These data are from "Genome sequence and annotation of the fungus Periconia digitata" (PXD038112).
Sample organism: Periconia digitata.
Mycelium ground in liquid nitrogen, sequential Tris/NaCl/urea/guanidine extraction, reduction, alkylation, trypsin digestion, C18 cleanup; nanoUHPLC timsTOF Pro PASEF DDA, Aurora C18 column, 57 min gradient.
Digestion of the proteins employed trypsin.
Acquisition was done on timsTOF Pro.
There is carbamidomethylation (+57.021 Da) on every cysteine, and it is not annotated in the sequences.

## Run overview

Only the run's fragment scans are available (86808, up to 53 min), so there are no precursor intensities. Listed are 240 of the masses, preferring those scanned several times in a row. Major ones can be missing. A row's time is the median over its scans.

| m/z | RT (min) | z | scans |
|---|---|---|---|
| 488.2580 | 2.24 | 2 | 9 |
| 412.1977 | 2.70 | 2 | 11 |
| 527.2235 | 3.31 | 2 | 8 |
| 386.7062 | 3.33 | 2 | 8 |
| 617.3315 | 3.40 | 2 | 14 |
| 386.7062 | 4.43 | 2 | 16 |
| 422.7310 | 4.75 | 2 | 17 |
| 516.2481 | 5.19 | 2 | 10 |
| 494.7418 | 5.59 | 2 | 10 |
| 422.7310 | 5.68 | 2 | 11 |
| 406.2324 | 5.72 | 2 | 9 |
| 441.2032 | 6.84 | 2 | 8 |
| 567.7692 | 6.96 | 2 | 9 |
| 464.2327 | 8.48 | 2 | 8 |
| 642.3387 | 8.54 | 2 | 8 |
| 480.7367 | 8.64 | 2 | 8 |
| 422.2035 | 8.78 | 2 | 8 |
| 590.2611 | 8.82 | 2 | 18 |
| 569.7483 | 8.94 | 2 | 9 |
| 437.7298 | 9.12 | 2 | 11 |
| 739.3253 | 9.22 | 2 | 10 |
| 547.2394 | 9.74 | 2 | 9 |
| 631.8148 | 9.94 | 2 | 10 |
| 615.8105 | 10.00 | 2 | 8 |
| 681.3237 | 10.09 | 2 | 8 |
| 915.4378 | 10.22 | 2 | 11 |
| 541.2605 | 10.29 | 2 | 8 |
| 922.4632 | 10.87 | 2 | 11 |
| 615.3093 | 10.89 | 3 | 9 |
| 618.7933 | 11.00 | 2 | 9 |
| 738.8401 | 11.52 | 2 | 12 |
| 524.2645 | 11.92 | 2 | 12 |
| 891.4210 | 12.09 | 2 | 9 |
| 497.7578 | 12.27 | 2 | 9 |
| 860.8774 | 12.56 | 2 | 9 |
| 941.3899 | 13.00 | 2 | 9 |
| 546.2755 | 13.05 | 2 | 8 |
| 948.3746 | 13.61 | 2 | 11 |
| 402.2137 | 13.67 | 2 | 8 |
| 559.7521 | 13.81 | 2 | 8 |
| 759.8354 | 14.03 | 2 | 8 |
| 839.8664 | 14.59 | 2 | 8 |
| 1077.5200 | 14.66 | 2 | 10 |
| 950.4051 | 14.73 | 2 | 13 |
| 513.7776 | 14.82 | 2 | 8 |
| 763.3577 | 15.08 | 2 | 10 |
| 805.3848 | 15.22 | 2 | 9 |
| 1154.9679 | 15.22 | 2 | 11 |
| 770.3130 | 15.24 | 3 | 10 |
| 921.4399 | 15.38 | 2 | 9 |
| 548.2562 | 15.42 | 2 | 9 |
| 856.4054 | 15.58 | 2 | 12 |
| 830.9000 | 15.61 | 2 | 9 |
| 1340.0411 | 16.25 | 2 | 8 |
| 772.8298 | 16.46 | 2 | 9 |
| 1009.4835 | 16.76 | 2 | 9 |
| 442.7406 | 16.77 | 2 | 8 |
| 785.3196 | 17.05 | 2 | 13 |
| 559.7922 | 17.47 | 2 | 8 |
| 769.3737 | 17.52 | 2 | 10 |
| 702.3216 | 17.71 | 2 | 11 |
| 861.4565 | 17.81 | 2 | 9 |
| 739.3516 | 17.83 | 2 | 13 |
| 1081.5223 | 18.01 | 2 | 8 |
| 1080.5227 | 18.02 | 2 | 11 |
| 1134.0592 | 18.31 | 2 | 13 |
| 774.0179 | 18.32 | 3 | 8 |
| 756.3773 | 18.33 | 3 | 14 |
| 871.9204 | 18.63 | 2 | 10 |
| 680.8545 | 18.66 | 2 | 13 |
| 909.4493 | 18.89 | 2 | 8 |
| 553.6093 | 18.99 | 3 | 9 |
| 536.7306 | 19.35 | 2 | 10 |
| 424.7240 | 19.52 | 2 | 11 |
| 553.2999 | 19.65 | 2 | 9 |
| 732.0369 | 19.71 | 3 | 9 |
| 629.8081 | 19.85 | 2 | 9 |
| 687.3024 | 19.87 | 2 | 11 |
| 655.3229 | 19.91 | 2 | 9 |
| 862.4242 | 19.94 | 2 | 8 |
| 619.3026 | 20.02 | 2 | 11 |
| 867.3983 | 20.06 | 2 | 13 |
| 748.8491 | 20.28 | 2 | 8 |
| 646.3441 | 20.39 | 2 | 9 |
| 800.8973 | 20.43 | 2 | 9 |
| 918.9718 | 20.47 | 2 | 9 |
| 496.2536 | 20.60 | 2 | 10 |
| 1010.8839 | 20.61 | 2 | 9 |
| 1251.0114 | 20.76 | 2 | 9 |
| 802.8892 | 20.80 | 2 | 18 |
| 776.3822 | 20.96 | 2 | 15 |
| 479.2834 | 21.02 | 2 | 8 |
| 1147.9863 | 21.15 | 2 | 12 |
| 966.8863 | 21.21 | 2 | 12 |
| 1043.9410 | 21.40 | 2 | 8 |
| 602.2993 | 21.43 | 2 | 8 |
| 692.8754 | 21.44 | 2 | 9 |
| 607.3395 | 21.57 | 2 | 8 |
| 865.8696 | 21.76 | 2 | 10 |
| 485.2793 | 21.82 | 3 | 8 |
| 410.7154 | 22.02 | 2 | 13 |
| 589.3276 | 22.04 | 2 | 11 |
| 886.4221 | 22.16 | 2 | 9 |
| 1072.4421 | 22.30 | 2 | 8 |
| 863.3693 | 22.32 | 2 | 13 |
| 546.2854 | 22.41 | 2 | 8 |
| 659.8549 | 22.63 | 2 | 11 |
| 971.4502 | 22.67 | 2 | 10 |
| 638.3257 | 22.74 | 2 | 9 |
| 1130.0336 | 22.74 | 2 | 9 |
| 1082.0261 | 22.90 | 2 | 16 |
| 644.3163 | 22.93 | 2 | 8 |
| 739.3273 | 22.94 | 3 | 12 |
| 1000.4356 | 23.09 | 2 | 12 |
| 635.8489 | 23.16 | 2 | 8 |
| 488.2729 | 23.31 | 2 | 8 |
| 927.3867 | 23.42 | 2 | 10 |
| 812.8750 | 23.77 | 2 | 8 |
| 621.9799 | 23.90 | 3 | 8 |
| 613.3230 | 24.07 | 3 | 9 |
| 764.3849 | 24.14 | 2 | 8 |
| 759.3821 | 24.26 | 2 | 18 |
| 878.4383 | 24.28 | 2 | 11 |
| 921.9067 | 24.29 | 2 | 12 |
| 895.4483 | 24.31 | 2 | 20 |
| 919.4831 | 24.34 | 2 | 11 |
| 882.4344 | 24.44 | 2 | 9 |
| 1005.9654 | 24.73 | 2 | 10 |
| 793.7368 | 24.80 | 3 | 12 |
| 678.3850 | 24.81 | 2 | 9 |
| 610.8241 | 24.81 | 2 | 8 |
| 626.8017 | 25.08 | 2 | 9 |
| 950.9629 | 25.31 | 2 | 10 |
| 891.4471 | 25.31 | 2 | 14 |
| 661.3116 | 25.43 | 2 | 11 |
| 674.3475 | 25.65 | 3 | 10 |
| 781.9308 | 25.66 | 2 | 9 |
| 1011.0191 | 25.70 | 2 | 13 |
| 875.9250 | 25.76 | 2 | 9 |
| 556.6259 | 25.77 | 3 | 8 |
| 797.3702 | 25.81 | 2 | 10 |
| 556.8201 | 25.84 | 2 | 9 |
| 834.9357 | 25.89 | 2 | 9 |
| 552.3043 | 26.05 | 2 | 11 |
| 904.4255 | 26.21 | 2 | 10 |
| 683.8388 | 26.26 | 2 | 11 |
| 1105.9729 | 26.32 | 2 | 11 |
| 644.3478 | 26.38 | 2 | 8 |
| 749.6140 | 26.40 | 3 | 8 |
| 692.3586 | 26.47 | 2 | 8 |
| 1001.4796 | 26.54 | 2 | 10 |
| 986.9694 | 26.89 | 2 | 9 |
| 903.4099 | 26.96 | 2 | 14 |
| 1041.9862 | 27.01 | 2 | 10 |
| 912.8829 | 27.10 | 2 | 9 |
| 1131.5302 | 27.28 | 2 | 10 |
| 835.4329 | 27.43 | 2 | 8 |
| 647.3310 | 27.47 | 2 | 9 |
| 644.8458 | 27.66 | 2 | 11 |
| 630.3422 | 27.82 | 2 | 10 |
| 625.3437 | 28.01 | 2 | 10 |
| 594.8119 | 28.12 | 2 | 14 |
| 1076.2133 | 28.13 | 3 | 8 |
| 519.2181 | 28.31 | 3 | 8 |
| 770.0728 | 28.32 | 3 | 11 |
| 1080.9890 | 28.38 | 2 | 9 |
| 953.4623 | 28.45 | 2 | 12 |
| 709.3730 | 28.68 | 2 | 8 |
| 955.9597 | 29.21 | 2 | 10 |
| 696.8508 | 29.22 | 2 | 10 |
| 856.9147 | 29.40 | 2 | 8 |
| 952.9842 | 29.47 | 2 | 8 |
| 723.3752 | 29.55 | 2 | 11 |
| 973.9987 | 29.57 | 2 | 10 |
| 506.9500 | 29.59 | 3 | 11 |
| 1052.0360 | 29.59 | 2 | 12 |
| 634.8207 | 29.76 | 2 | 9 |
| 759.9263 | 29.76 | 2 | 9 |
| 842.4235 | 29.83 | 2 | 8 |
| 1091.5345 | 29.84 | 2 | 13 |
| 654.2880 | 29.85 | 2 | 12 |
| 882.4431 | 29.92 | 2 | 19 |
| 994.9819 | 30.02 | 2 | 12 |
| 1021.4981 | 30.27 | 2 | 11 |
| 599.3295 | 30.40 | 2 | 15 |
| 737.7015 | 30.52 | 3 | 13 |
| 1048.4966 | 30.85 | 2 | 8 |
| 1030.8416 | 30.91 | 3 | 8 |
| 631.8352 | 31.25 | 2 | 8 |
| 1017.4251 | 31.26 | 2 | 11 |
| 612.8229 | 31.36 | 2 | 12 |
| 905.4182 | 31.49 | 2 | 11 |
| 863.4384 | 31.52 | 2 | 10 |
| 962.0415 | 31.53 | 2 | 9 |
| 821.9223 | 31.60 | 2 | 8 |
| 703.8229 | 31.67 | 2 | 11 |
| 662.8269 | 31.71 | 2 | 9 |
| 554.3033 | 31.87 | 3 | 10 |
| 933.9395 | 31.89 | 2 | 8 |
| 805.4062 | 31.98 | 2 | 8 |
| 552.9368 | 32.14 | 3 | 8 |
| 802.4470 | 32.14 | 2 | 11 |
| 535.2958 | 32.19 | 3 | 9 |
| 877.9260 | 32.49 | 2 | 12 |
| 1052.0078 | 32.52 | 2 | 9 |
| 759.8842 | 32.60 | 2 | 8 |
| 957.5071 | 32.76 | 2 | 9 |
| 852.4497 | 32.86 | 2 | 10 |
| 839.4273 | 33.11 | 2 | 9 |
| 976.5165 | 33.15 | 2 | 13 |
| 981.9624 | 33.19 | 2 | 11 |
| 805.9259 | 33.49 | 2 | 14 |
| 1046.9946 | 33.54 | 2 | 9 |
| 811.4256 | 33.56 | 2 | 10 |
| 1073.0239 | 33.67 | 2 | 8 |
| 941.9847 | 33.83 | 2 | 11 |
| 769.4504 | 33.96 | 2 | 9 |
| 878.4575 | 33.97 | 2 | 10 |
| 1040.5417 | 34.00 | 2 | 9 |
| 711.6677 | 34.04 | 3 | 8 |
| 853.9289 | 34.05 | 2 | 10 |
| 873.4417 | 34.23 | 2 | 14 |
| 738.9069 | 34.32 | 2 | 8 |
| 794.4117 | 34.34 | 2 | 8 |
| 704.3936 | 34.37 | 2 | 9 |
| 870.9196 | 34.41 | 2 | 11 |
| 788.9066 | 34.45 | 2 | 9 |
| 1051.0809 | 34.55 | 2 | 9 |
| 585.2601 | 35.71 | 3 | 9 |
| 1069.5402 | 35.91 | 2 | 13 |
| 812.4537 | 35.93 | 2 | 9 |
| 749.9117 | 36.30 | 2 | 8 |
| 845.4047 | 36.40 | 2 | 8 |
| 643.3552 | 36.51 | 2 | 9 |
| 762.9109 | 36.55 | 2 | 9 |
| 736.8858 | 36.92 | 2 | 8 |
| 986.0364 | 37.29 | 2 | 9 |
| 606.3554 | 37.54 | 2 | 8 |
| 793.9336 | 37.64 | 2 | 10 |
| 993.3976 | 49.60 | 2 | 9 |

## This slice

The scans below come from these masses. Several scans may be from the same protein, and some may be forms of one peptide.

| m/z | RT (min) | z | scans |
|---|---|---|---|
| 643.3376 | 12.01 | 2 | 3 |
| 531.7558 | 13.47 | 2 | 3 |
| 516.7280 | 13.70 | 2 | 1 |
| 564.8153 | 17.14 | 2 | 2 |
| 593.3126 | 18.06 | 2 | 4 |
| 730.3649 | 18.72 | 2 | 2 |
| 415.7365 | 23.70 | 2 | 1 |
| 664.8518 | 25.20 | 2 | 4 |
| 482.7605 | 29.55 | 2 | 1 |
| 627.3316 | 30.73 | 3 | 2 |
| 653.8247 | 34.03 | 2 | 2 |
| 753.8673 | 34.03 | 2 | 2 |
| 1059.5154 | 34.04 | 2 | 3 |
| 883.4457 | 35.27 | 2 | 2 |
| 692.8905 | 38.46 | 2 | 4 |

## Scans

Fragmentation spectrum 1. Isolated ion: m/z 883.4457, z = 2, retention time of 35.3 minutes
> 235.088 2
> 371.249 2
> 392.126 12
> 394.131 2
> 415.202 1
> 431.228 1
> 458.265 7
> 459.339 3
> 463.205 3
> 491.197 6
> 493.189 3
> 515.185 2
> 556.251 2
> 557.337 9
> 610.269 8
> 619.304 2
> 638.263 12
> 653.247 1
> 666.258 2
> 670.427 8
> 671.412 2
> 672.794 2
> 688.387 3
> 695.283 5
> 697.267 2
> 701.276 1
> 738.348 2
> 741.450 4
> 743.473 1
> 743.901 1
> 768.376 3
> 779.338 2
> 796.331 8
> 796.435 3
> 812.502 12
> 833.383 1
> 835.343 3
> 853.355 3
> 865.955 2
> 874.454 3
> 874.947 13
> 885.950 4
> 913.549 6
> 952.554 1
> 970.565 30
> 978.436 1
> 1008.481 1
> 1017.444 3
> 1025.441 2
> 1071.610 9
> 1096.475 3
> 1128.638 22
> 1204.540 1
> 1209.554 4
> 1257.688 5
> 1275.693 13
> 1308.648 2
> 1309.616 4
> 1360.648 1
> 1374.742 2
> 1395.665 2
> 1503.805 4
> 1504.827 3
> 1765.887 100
Possible sequences: {"MMEVFGTGTAAIVSPVR": "99%"}
Fragment matches:
a2: 235.09
b3: 392.13
y4: 458.27
a4: 463.21
b4: 491.20
y5: 557.34
a5: 610.27
b5: 638.26
y6: 670.43
b6: 695.28
y7: 741.45
y15-NH3^2+: 743.90
b7: 796.33
y8: 812.50
b8-H2O: 835.34
b8: 853.36
prec-H2O^2+: 874.45
prec-NH3^2+: 874.95
y9: 913.55
y10-H2O: 952.55
y10: 970.57
b10: 1025.44
y11: 1071.61
b11: 1096.48
y12: 1128.64
b12: 1209.55
y13-H2O: 1257.69
y13: 1275.69
b13: 1308.65
y14: 1374.74
b14: 1395.67
y15: 1503.81
prec: 1765.89

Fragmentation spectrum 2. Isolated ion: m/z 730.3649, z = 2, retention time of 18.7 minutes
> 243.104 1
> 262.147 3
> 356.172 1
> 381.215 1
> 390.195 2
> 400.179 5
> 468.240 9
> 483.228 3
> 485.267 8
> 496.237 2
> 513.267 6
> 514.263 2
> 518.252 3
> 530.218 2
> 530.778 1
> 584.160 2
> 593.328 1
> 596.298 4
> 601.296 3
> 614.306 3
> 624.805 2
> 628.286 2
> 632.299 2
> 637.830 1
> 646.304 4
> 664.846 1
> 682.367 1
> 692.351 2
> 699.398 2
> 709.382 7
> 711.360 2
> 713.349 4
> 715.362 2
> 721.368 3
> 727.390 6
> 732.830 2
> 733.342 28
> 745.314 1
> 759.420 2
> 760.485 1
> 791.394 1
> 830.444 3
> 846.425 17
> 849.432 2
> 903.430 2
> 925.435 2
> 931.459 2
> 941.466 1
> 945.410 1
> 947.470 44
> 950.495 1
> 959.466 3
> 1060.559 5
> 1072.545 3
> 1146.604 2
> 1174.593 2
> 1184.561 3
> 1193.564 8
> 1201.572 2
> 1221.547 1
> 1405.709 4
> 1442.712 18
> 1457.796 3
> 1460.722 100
Possible sequences: {"DIGSKDVVGEPSEK": "70%"}
Fragment matches:
y6: 646.30
b7: 715.36
prec-H2O^2+: 721.37
y9: 959.47
y11: 1174.59

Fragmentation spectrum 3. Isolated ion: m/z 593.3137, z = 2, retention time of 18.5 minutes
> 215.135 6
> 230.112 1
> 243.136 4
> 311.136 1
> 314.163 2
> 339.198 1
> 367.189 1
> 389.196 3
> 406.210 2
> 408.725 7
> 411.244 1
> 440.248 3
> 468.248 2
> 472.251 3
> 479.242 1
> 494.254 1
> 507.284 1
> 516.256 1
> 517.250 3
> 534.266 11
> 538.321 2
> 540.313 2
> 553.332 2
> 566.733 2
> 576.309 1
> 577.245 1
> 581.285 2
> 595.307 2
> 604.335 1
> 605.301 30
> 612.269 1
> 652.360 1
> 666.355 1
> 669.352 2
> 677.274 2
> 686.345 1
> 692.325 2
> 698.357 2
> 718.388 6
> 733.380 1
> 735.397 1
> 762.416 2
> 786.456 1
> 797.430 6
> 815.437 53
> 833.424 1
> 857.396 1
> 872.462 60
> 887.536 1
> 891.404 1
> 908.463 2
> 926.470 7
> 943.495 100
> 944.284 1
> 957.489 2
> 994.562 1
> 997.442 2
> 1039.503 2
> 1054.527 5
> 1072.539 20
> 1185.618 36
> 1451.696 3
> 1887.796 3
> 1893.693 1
Possible sequences: {"IEAGPIAQQMK": "99%"}
Fragment matches:
a2: 215.14
b2: 243.14
b3: 314.16
int. AGPI: 339.20
y3: 406.21
a5: 440.25
b5: 468.25
y9^2+: 472.25
y4-H2O: 516.26
y4: 534.27
y5: 605.30
b7: 652.36
y6: 718.39
b8-H2O: 762.42
y7: 815.44
y8: 872.46
b9: 908.46
y9-NH3: 926.47
y9: 943.50
b10: 1039.50
y10-H2O: 1054.53
y10: 1072.54
prec: 1185.62

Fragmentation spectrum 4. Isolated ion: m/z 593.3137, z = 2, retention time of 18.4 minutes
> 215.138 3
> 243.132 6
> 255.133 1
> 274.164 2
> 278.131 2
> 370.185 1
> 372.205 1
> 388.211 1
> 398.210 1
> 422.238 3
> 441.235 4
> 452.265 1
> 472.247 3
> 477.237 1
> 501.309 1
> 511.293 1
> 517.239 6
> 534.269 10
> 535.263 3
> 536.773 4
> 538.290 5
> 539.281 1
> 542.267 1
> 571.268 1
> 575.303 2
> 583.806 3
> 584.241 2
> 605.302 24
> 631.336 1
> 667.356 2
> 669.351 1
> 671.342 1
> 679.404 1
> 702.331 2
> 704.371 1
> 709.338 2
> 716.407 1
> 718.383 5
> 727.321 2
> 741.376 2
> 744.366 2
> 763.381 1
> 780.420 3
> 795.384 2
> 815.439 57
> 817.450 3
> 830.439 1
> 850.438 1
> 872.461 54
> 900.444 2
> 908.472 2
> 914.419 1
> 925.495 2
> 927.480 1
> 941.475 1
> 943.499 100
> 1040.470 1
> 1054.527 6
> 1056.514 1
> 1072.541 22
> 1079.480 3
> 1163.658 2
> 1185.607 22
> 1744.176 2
Same precursor as scan 3 and at about the same time. Shared peaks include that scan's y4, y5, y6, y7, y8, y9, y9^2+ and y10.
Possible sequences: {"IEAGPIAQQMK": "99%"}
Fragment matches:
a2: 215.14
b2: 243.13
y9^2+: 472.25
y4-NH3: 517.24
y4: 534.27
y10^2+: 536.77
y5: 605.30
y6: 718.38
b8: 780.42
y7: 815.44
y8: 872.46
b9: 908.47
y9: 943.50
y10-H2O: 1054.53
y10: 1072.54

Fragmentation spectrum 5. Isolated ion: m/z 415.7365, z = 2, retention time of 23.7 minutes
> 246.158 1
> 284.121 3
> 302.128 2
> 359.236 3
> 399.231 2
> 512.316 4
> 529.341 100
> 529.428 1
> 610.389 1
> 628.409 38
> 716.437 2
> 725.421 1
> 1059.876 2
Possible sequences: {"DSVLGLAR": "99%"}
Fragment matches:
y2: 246.16
b3-H2O: 284.12
y3: 359.24
y4-NH3: 399.23
y5-NH3: 512.32
y5: 529.34
y6: 628.41

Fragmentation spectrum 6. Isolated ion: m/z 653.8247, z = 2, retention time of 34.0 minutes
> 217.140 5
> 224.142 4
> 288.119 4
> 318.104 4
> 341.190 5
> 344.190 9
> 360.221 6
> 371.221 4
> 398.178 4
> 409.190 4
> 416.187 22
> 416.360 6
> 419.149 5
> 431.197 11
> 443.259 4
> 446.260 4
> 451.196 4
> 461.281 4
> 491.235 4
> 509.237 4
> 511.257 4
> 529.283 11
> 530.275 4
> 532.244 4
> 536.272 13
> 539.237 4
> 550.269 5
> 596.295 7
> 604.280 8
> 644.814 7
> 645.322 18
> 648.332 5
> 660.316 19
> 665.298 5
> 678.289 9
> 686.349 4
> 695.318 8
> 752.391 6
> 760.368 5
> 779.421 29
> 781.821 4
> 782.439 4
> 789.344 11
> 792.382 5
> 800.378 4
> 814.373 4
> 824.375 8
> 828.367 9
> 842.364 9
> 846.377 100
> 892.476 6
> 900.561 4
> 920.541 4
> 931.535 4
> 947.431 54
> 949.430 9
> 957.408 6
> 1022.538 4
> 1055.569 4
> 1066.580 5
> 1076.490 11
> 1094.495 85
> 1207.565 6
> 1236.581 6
Possible sequences: no confident match

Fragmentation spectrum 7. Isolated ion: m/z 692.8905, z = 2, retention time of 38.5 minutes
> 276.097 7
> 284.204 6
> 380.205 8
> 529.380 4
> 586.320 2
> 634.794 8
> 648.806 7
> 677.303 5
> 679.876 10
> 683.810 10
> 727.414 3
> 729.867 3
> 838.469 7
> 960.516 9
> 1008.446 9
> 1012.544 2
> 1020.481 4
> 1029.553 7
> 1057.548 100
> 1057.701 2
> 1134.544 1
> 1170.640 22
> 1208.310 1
Possible sequences: {"TLLPPEELIFGR": "90%"}
Fragment matches:
y8: 960.52
y9: 1057.55
y10: 1170.64

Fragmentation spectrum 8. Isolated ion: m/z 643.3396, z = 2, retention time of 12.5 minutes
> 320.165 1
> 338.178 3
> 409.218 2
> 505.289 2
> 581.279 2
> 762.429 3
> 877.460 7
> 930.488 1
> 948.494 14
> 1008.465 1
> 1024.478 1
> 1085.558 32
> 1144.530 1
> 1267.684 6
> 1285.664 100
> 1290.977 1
Possible sequences: {"SIHADASVGTSIK": "90%"}
Fragment matches:
b3-H2O: 320.17
b3: 338.18
b4: 409.22
y5: 505.29
y8: 762.43
y9: 877.46
y10-H2O: 930.49
y10: 948.49
b11-H2O: 1008.47
y11: 1085.56
prec: 1285.66

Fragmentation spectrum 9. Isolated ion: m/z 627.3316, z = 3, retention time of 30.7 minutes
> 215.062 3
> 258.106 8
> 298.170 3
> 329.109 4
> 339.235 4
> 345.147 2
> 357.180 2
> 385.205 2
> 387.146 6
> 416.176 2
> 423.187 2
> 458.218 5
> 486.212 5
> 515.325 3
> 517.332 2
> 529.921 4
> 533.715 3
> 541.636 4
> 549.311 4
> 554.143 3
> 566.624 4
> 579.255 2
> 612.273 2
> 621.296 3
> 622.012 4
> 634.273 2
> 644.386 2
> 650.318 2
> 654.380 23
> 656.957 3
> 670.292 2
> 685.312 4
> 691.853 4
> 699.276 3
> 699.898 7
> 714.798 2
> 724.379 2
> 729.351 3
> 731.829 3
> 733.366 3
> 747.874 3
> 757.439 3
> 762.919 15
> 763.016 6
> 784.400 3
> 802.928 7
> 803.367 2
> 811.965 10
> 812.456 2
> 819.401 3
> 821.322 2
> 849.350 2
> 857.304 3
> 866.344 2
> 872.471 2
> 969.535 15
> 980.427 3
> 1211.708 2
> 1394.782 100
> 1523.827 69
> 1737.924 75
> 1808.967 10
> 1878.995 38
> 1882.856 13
Possible sequences: {"AADVESPLKPDELQVLR": "99%"}
Fragment matches:
b3: 258.11
int. PLK: 339.24
b4: 357.18
a5: 458.22
b5: 486.21
y4: 515.33
y14^3+: 541.64
y9^2+: 549.31
y11^2+: 654.38
b7: 670.29
y6: 757.44
y14^2+: 811.97
y7: 872.47
y8: 969.54
y12: 1394.78
y13: 1523.83
y15: 1737.92
y16: 1808.97

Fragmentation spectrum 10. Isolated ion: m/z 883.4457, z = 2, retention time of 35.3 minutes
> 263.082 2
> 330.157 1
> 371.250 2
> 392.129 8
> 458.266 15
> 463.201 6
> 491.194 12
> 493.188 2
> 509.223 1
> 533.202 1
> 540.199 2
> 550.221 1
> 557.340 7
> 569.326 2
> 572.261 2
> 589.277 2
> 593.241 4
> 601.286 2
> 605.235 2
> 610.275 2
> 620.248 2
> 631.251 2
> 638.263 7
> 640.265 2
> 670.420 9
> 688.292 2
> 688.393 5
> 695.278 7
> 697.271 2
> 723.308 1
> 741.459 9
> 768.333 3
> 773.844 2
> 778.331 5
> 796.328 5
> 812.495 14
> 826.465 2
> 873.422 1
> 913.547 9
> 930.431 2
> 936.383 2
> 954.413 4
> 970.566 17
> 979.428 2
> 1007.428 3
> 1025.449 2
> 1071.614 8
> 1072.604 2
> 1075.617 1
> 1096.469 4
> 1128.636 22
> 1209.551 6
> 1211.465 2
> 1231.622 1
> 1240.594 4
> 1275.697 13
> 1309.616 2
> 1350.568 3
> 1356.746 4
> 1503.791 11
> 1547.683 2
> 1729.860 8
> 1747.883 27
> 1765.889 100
Same precursor as scan 1 and at about the same time. Recurring here: that scan's y7, y8, y9, y10, y11, y12, y13 and y15.
Possible sequences: {"MMEVFGTGTAAIVSPVR": "99%"}
Fragment matches:
b2: 263.08
b3: 392.13
y4: 458.27
a4: 463.20
b4: 491.19
y5: 557.34
b5-H2O: 620.25
b5: 638.26
y6: 670.42
b6: 695.28
y7: 741.46
a7: 768.33
b7-H2O: 778.33
b7: 796.33
y8: 812.50
y9: 913.55
b9-H2O: 936.38
b9: 954.41
y10: 970.57
b10-H2O: 1007.43
b10: 1025.45
y11: 1071.61
b11: 1096.47
y12: 1128.64
b12: 1209.55
y13: 1275.70
y14-H2O: 1356.75
y15: 1503.79
prec: 1765.89

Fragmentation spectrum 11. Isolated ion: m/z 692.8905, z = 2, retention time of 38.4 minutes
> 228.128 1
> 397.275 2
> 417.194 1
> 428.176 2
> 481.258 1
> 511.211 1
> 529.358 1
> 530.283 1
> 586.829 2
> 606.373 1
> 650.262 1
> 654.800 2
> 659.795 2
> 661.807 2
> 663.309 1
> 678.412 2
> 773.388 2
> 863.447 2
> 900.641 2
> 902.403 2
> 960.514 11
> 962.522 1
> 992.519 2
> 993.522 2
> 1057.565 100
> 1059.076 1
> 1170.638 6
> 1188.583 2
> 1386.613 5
Same precursor as scan 7 and at about the same time. Recurring here: that scan's y8, y9 and y10.
Possible sequences: {"TLLPPEELIFGR": "90%"}
Fragment matches:
y7: 863.45
y8: 960.51
y9: 1057.57
y10: 1170.64

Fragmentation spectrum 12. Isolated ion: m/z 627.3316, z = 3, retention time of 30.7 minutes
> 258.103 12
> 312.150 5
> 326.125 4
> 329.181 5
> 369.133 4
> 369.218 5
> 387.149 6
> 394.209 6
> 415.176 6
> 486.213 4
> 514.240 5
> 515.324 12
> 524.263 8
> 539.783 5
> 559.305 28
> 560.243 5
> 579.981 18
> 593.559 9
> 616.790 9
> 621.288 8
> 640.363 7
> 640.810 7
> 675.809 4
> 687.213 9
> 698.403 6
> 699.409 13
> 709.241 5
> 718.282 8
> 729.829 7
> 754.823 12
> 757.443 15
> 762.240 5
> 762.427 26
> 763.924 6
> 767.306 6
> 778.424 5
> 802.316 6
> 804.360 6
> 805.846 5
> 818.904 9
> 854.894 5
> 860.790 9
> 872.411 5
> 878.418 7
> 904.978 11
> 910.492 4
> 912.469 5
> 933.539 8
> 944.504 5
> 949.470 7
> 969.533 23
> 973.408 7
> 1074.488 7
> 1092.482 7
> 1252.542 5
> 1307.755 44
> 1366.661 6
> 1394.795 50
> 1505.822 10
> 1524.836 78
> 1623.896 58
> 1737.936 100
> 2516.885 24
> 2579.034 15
Same precursor as scan 9 and at about the same time. Recurring here: scan 9's b3, b5, y4, y6, y8, y12 and y15.
Possible sequences: {"AADVESPLKPDELQVLR": "99%"}
Fragment matches:
b3: 258.10
int. ADVE: 415.18
b5: 486.21
y4: 515.32
y15^3+: 579.98
y6: 757.44
y13^2+: 762.43
y16^2+: 904.98
y8: 969.53
y11: 1307.76
y12: 1394.80
y13-H2O: 1505.82
y15: 1737.94

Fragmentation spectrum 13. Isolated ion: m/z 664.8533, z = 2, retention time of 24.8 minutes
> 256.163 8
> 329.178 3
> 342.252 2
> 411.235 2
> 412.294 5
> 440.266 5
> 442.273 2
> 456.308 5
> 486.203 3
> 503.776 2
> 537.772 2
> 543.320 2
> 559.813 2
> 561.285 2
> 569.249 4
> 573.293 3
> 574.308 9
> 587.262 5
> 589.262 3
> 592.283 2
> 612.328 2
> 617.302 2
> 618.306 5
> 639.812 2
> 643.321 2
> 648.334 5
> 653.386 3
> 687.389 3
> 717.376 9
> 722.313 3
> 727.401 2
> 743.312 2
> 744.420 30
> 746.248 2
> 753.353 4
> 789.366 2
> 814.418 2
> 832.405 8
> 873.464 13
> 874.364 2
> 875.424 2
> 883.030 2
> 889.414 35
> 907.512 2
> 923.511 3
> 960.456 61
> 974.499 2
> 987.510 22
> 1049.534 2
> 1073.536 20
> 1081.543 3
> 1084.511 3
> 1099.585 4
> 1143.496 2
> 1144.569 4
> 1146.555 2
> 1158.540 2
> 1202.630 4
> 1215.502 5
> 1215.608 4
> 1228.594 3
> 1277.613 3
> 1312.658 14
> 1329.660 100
Possible sequences: {"LAALAGDVGVDEAK": "99%"}
Fragment matches:
b3: 256.16
y3-H2O: 329.18
y5: 561.29
b7: 612.33
y6: 618.31
y7: 717.38
y8: 832.41
y9: 889.41
y10: 960.46
y11: 1073.54
y12: 1144.57
y13: 1215.61

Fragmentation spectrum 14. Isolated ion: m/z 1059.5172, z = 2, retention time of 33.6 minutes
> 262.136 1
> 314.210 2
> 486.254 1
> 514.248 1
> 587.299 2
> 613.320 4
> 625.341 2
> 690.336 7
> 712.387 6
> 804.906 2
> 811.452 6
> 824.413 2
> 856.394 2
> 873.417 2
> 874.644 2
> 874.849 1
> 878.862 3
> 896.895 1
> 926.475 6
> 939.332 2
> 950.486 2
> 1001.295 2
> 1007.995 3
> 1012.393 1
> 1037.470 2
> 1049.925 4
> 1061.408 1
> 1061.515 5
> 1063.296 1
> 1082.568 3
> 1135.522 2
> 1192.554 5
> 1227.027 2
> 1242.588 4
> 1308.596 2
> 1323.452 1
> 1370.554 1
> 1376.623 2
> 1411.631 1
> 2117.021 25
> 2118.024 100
Possible sequences: unassigned

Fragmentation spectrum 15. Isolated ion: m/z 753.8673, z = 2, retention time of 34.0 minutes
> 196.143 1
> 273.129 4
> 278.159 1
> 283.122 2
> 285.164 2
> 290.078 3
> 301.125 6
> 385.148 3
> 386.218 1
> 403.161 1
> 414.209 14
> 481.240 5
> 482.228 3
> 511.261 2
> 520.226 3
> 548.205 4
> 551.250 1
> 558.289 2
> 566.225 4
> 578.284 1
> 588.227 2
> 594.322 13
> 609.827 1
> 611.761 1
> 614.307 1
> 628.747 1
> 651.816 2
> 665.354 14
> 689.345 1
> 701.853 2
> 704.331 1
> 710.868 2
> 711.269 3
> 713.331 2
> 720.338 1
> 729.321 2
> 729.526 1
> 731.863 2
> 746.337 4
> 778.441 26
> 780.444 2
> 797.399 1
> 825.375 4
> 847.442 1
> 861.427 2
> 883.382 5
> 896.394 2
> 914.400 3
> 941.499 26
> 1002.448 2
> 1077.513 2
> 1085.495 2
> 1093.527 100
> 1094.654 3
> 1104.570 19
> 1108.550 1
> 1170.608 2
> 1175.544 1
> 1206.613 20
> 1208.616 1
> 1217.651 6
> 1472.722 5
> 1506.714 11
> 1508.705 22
Possible sequences: {"ECLYYLALGNYK": "99%"}
Fragment matches:
b2: 290.08
b3-H2O: 385.15
b3: 403.16
y4: 481.24
b4-H2O: 548.21
b4: 566.23
y5: 594.32
y6: 665.35
y11^2+: 689.35
b5-H2O: 711.27
y7: 778.44
y8: 941.50
y9: 1104.57
y10: 1217.65
prec: 1506.71

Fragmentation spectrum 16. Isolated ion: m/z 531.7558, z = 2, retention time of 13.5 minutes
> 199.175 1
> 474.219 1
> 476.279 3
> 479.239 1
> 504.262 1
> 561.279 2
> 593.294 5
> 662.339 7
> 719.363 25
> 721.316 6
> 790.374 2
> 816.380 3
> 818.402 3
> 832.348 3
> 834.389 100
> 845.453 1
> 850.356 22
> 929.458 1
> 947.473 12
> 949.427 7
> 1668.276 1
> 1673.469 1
Possible sequences: {"LVECGLDEK": "99%"}
Fragment matches:
y4: 504.26
y5: 561.28
y6: 721.32
y7-H2O: 832.35
y7: 850.36
y8: 949.43

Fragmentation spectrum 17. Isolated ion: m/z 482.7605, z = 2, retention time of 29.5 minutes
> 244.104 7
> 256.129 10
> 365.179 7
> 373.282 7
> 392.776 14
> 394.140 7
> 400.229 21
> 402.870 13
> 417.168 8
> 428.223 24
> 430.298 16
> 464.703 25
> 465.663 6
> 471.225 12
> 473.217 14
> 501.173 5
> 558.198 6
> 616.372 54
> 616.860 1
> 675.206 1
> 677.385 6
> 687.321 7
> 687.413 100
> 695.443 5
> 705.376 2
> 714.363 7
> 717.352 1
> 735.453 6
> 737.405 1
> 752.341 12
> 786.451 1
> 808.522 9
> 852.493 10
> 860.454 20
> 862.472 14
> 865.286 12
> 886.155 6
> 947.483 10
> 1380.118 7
Possible sequences: {"NYAWGLIK": "98%"}
Fragment matches:
y3: 373.28
y4: 430.30
y5: 616.37
b6-H2O: 687.32
y6: 687.41

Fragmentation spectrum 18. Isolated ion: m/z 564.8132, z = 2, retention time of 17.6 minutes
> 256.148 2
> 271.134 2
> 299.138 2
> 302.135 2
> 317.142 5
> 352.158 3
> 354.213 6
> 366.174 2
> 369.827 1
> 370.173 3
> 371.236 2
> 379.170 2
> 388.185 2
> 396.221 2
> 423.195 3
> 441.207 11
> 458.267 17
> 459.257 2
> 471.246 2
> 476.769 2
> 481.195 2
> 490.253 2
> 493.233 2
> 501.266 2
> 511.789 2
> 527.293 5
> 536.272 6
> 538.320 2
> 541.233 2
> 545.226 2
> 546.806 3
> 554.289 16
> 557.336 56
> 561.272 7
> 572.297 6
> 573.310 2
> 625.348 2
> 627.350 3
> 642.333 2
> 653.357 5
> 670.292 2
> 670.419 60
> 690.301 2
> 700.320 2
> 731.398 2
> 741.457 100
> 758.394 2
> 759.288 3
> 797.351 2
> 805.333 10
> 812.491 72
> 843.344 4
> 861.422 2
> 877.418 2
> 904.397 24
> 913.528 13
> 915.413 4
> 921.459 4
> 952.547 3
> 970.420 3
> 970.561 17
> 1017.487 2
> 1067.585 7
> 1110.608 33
Against scan 1, this peptide measures about 637.26 Da lighter. Recurring here: that scan's y4, y5, y6, y7, y8, y9 and y10. Shifted by that mass: that scan's b12 to 572.30 (b7 here), b14 to 758.39 (b9 here).
Possible sequences: {"GTGTAAIVSPVR": "99%"}
Fragment matches:
b4: 317.14
y3-NH3: 354.21
b5-H2O: 370.17
y3: 371.24
b6-H2O: 441.21
y4: 458.27
b7-H2O: 554.29
y5: 557.34
b7: 572.30
b8-H2O: 653.36
y6: 670.42
y7: 741.46
b9: 758.39
y8: 812.49
y9: 913.53
y10-H2O: 952.55
y10: 970.56

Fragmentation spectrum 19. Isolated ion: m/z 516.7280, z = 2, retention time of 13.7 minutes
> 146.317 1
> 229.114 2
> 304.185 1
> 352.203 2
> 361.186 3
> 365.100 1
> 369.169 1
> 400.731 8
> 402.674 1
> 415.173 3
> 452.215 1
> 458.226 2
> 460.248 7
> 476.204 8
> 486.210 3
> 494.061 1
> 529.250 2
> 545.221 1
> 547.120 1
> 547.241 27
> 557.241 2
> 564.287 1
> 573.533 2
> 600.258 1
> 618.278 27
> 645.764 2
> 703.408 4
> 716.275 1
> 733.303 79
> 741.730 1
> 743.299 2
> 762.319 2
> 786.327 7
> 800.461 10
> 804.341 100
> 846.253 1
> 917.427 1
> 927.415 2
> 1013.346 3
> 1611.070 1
Possible sequences: {"DLADAADEGR": "99%"}
Fragment matches:
b2: 229.11
y8^2+: 402.67
b4: 415.17
y4: 476.20
b5: 486.21
y5: 547.24
y6: 618.28
y7-NH3: 716.28
y7: 733.30
y8-H2O: 786.33
y8: 804.34
y9: 917.43

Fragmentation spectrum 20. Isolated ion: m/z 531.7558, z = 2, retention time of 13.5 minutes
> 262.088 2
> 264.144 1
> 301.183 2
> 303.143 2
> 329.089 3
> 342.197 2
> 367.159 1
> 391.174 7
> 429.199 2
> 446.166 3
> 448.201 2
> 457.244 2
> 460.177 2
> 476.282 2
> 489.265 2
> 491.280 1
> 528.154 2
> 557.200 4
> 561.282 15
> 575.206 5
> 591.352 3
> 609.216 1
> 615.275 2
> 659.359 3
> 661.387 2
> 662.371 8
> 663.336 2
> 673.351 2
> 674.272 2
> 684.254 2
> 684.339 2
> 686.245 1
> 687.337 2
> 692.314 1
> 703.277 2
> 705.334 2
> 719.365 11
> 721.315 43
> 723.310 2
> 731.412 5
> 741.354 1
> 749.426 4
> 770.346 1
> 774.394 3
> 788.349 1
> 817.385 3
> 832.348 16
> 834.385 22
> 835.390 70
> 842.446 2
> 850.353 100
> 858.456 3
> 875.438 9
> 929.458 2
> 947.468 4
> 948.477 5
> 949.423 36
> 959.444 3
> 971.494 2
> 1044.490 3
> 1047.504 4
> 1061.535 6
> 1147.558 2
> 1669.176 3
The same precursor as scan 16 and at about the same time. Shared peaks include scan 16's y5, y6, y7 and y8.
Possible sequences: {"LVECGLDEK": "99%"}
Fragment matches:
b3: 342.20
y3: 391.17
int. VECG: 446.17
y5: 561.28
y6: 721.32
y7-H2O: 832.35
y7: 850.35
y8: 949.42

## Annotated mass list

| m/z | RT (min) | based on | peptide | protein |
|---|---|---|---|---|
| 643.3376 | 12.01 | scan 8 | SIHADASVGTSIK | Branched-chain-amino-acid aminotransferase (A0A9W4U0V8) |
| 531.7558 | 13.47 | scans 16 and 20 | LVECGLDEK | Branched-chain-amino-acid aminotransferase (A0A9W4U0V8) |
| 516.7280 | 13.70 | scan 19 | DLADAADEGR | Branched-chain-amino-acid aminotransferase (A0A9W4U0V8) |
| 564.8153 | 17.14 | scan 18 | GTGTAAIVSPVR | Branched-chain-amino-acid aminotransferase (A0A9W4U0V8) |
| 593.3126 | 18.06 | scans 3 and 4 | IEAGPIAQQMK | Branched-chain-amino-acid aminotransferase (A0A9W4U0V8) |
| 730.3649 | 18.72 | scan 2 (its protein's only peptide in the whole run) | DIGSKDVVGEPSEK (uncertain) | AAA+ ATPase domain-containing protein (A0A9W4UKY6), if the peptide is right (rests on one peptide) |
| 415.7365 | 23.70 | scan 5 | DSVLGLAR | Branched-chain-amino-acid aminotransferase (A0A9W4U0V8) |
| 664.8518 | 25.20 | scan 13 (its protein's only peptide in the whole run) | LAALAGDVGVDEAK | Thioredoxin-like fold domain-containing protein (A0A9W4U852) (rests on one peptide) |
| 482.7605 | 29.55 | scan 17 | NYAWGLIK | Mitochondrial fission 1 protein (A0A9W4UEA2) |
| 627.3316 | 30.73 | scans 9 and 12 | AADVESPLKPDELQVLR | Mitochondrial fission 1 protein (A0A9W4UEA2) |
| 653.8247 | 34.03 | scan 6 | unlabelled | - |
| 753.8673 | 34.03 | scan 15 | ECLYYLALGNYK | Mitochondrial fission 1 protein (A0A9W4UEA2) |
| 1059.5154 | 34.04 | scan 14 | unlabelled | - |
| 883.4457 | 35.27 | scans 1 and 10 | MMEVFGTGTAAIVSPVR | Branched-chain-amino-acid aminotransferase (A0A9W4U0V8) |
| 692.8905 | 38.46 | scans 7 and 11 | TLLPPEELIFGR | Branched-chain-amino-acid aminotransferase (A0A9W4U0V8) |

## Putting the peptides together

- Scans 1, 3, 4, 5, 7, 8, 10, 11, 16, 18, 19 and 20: 8 peptides of Branched-chain-amino-acid aminotransferase (PDIGIT_LOCUS986, A0A9W4U0V8). These scans cover residues 38-50, 67-78, 319-326, 345-371 and 379-398 of its 420 residues.
- Scans 9, 12, 15 and 17: 3 peptides of Mitochondrial fission 1 protein (PDIGIT_LOCUS7173, A0A9W4UEA2). These scans cover residues 8-24, 41-48 and 75-86 of its 153 residues.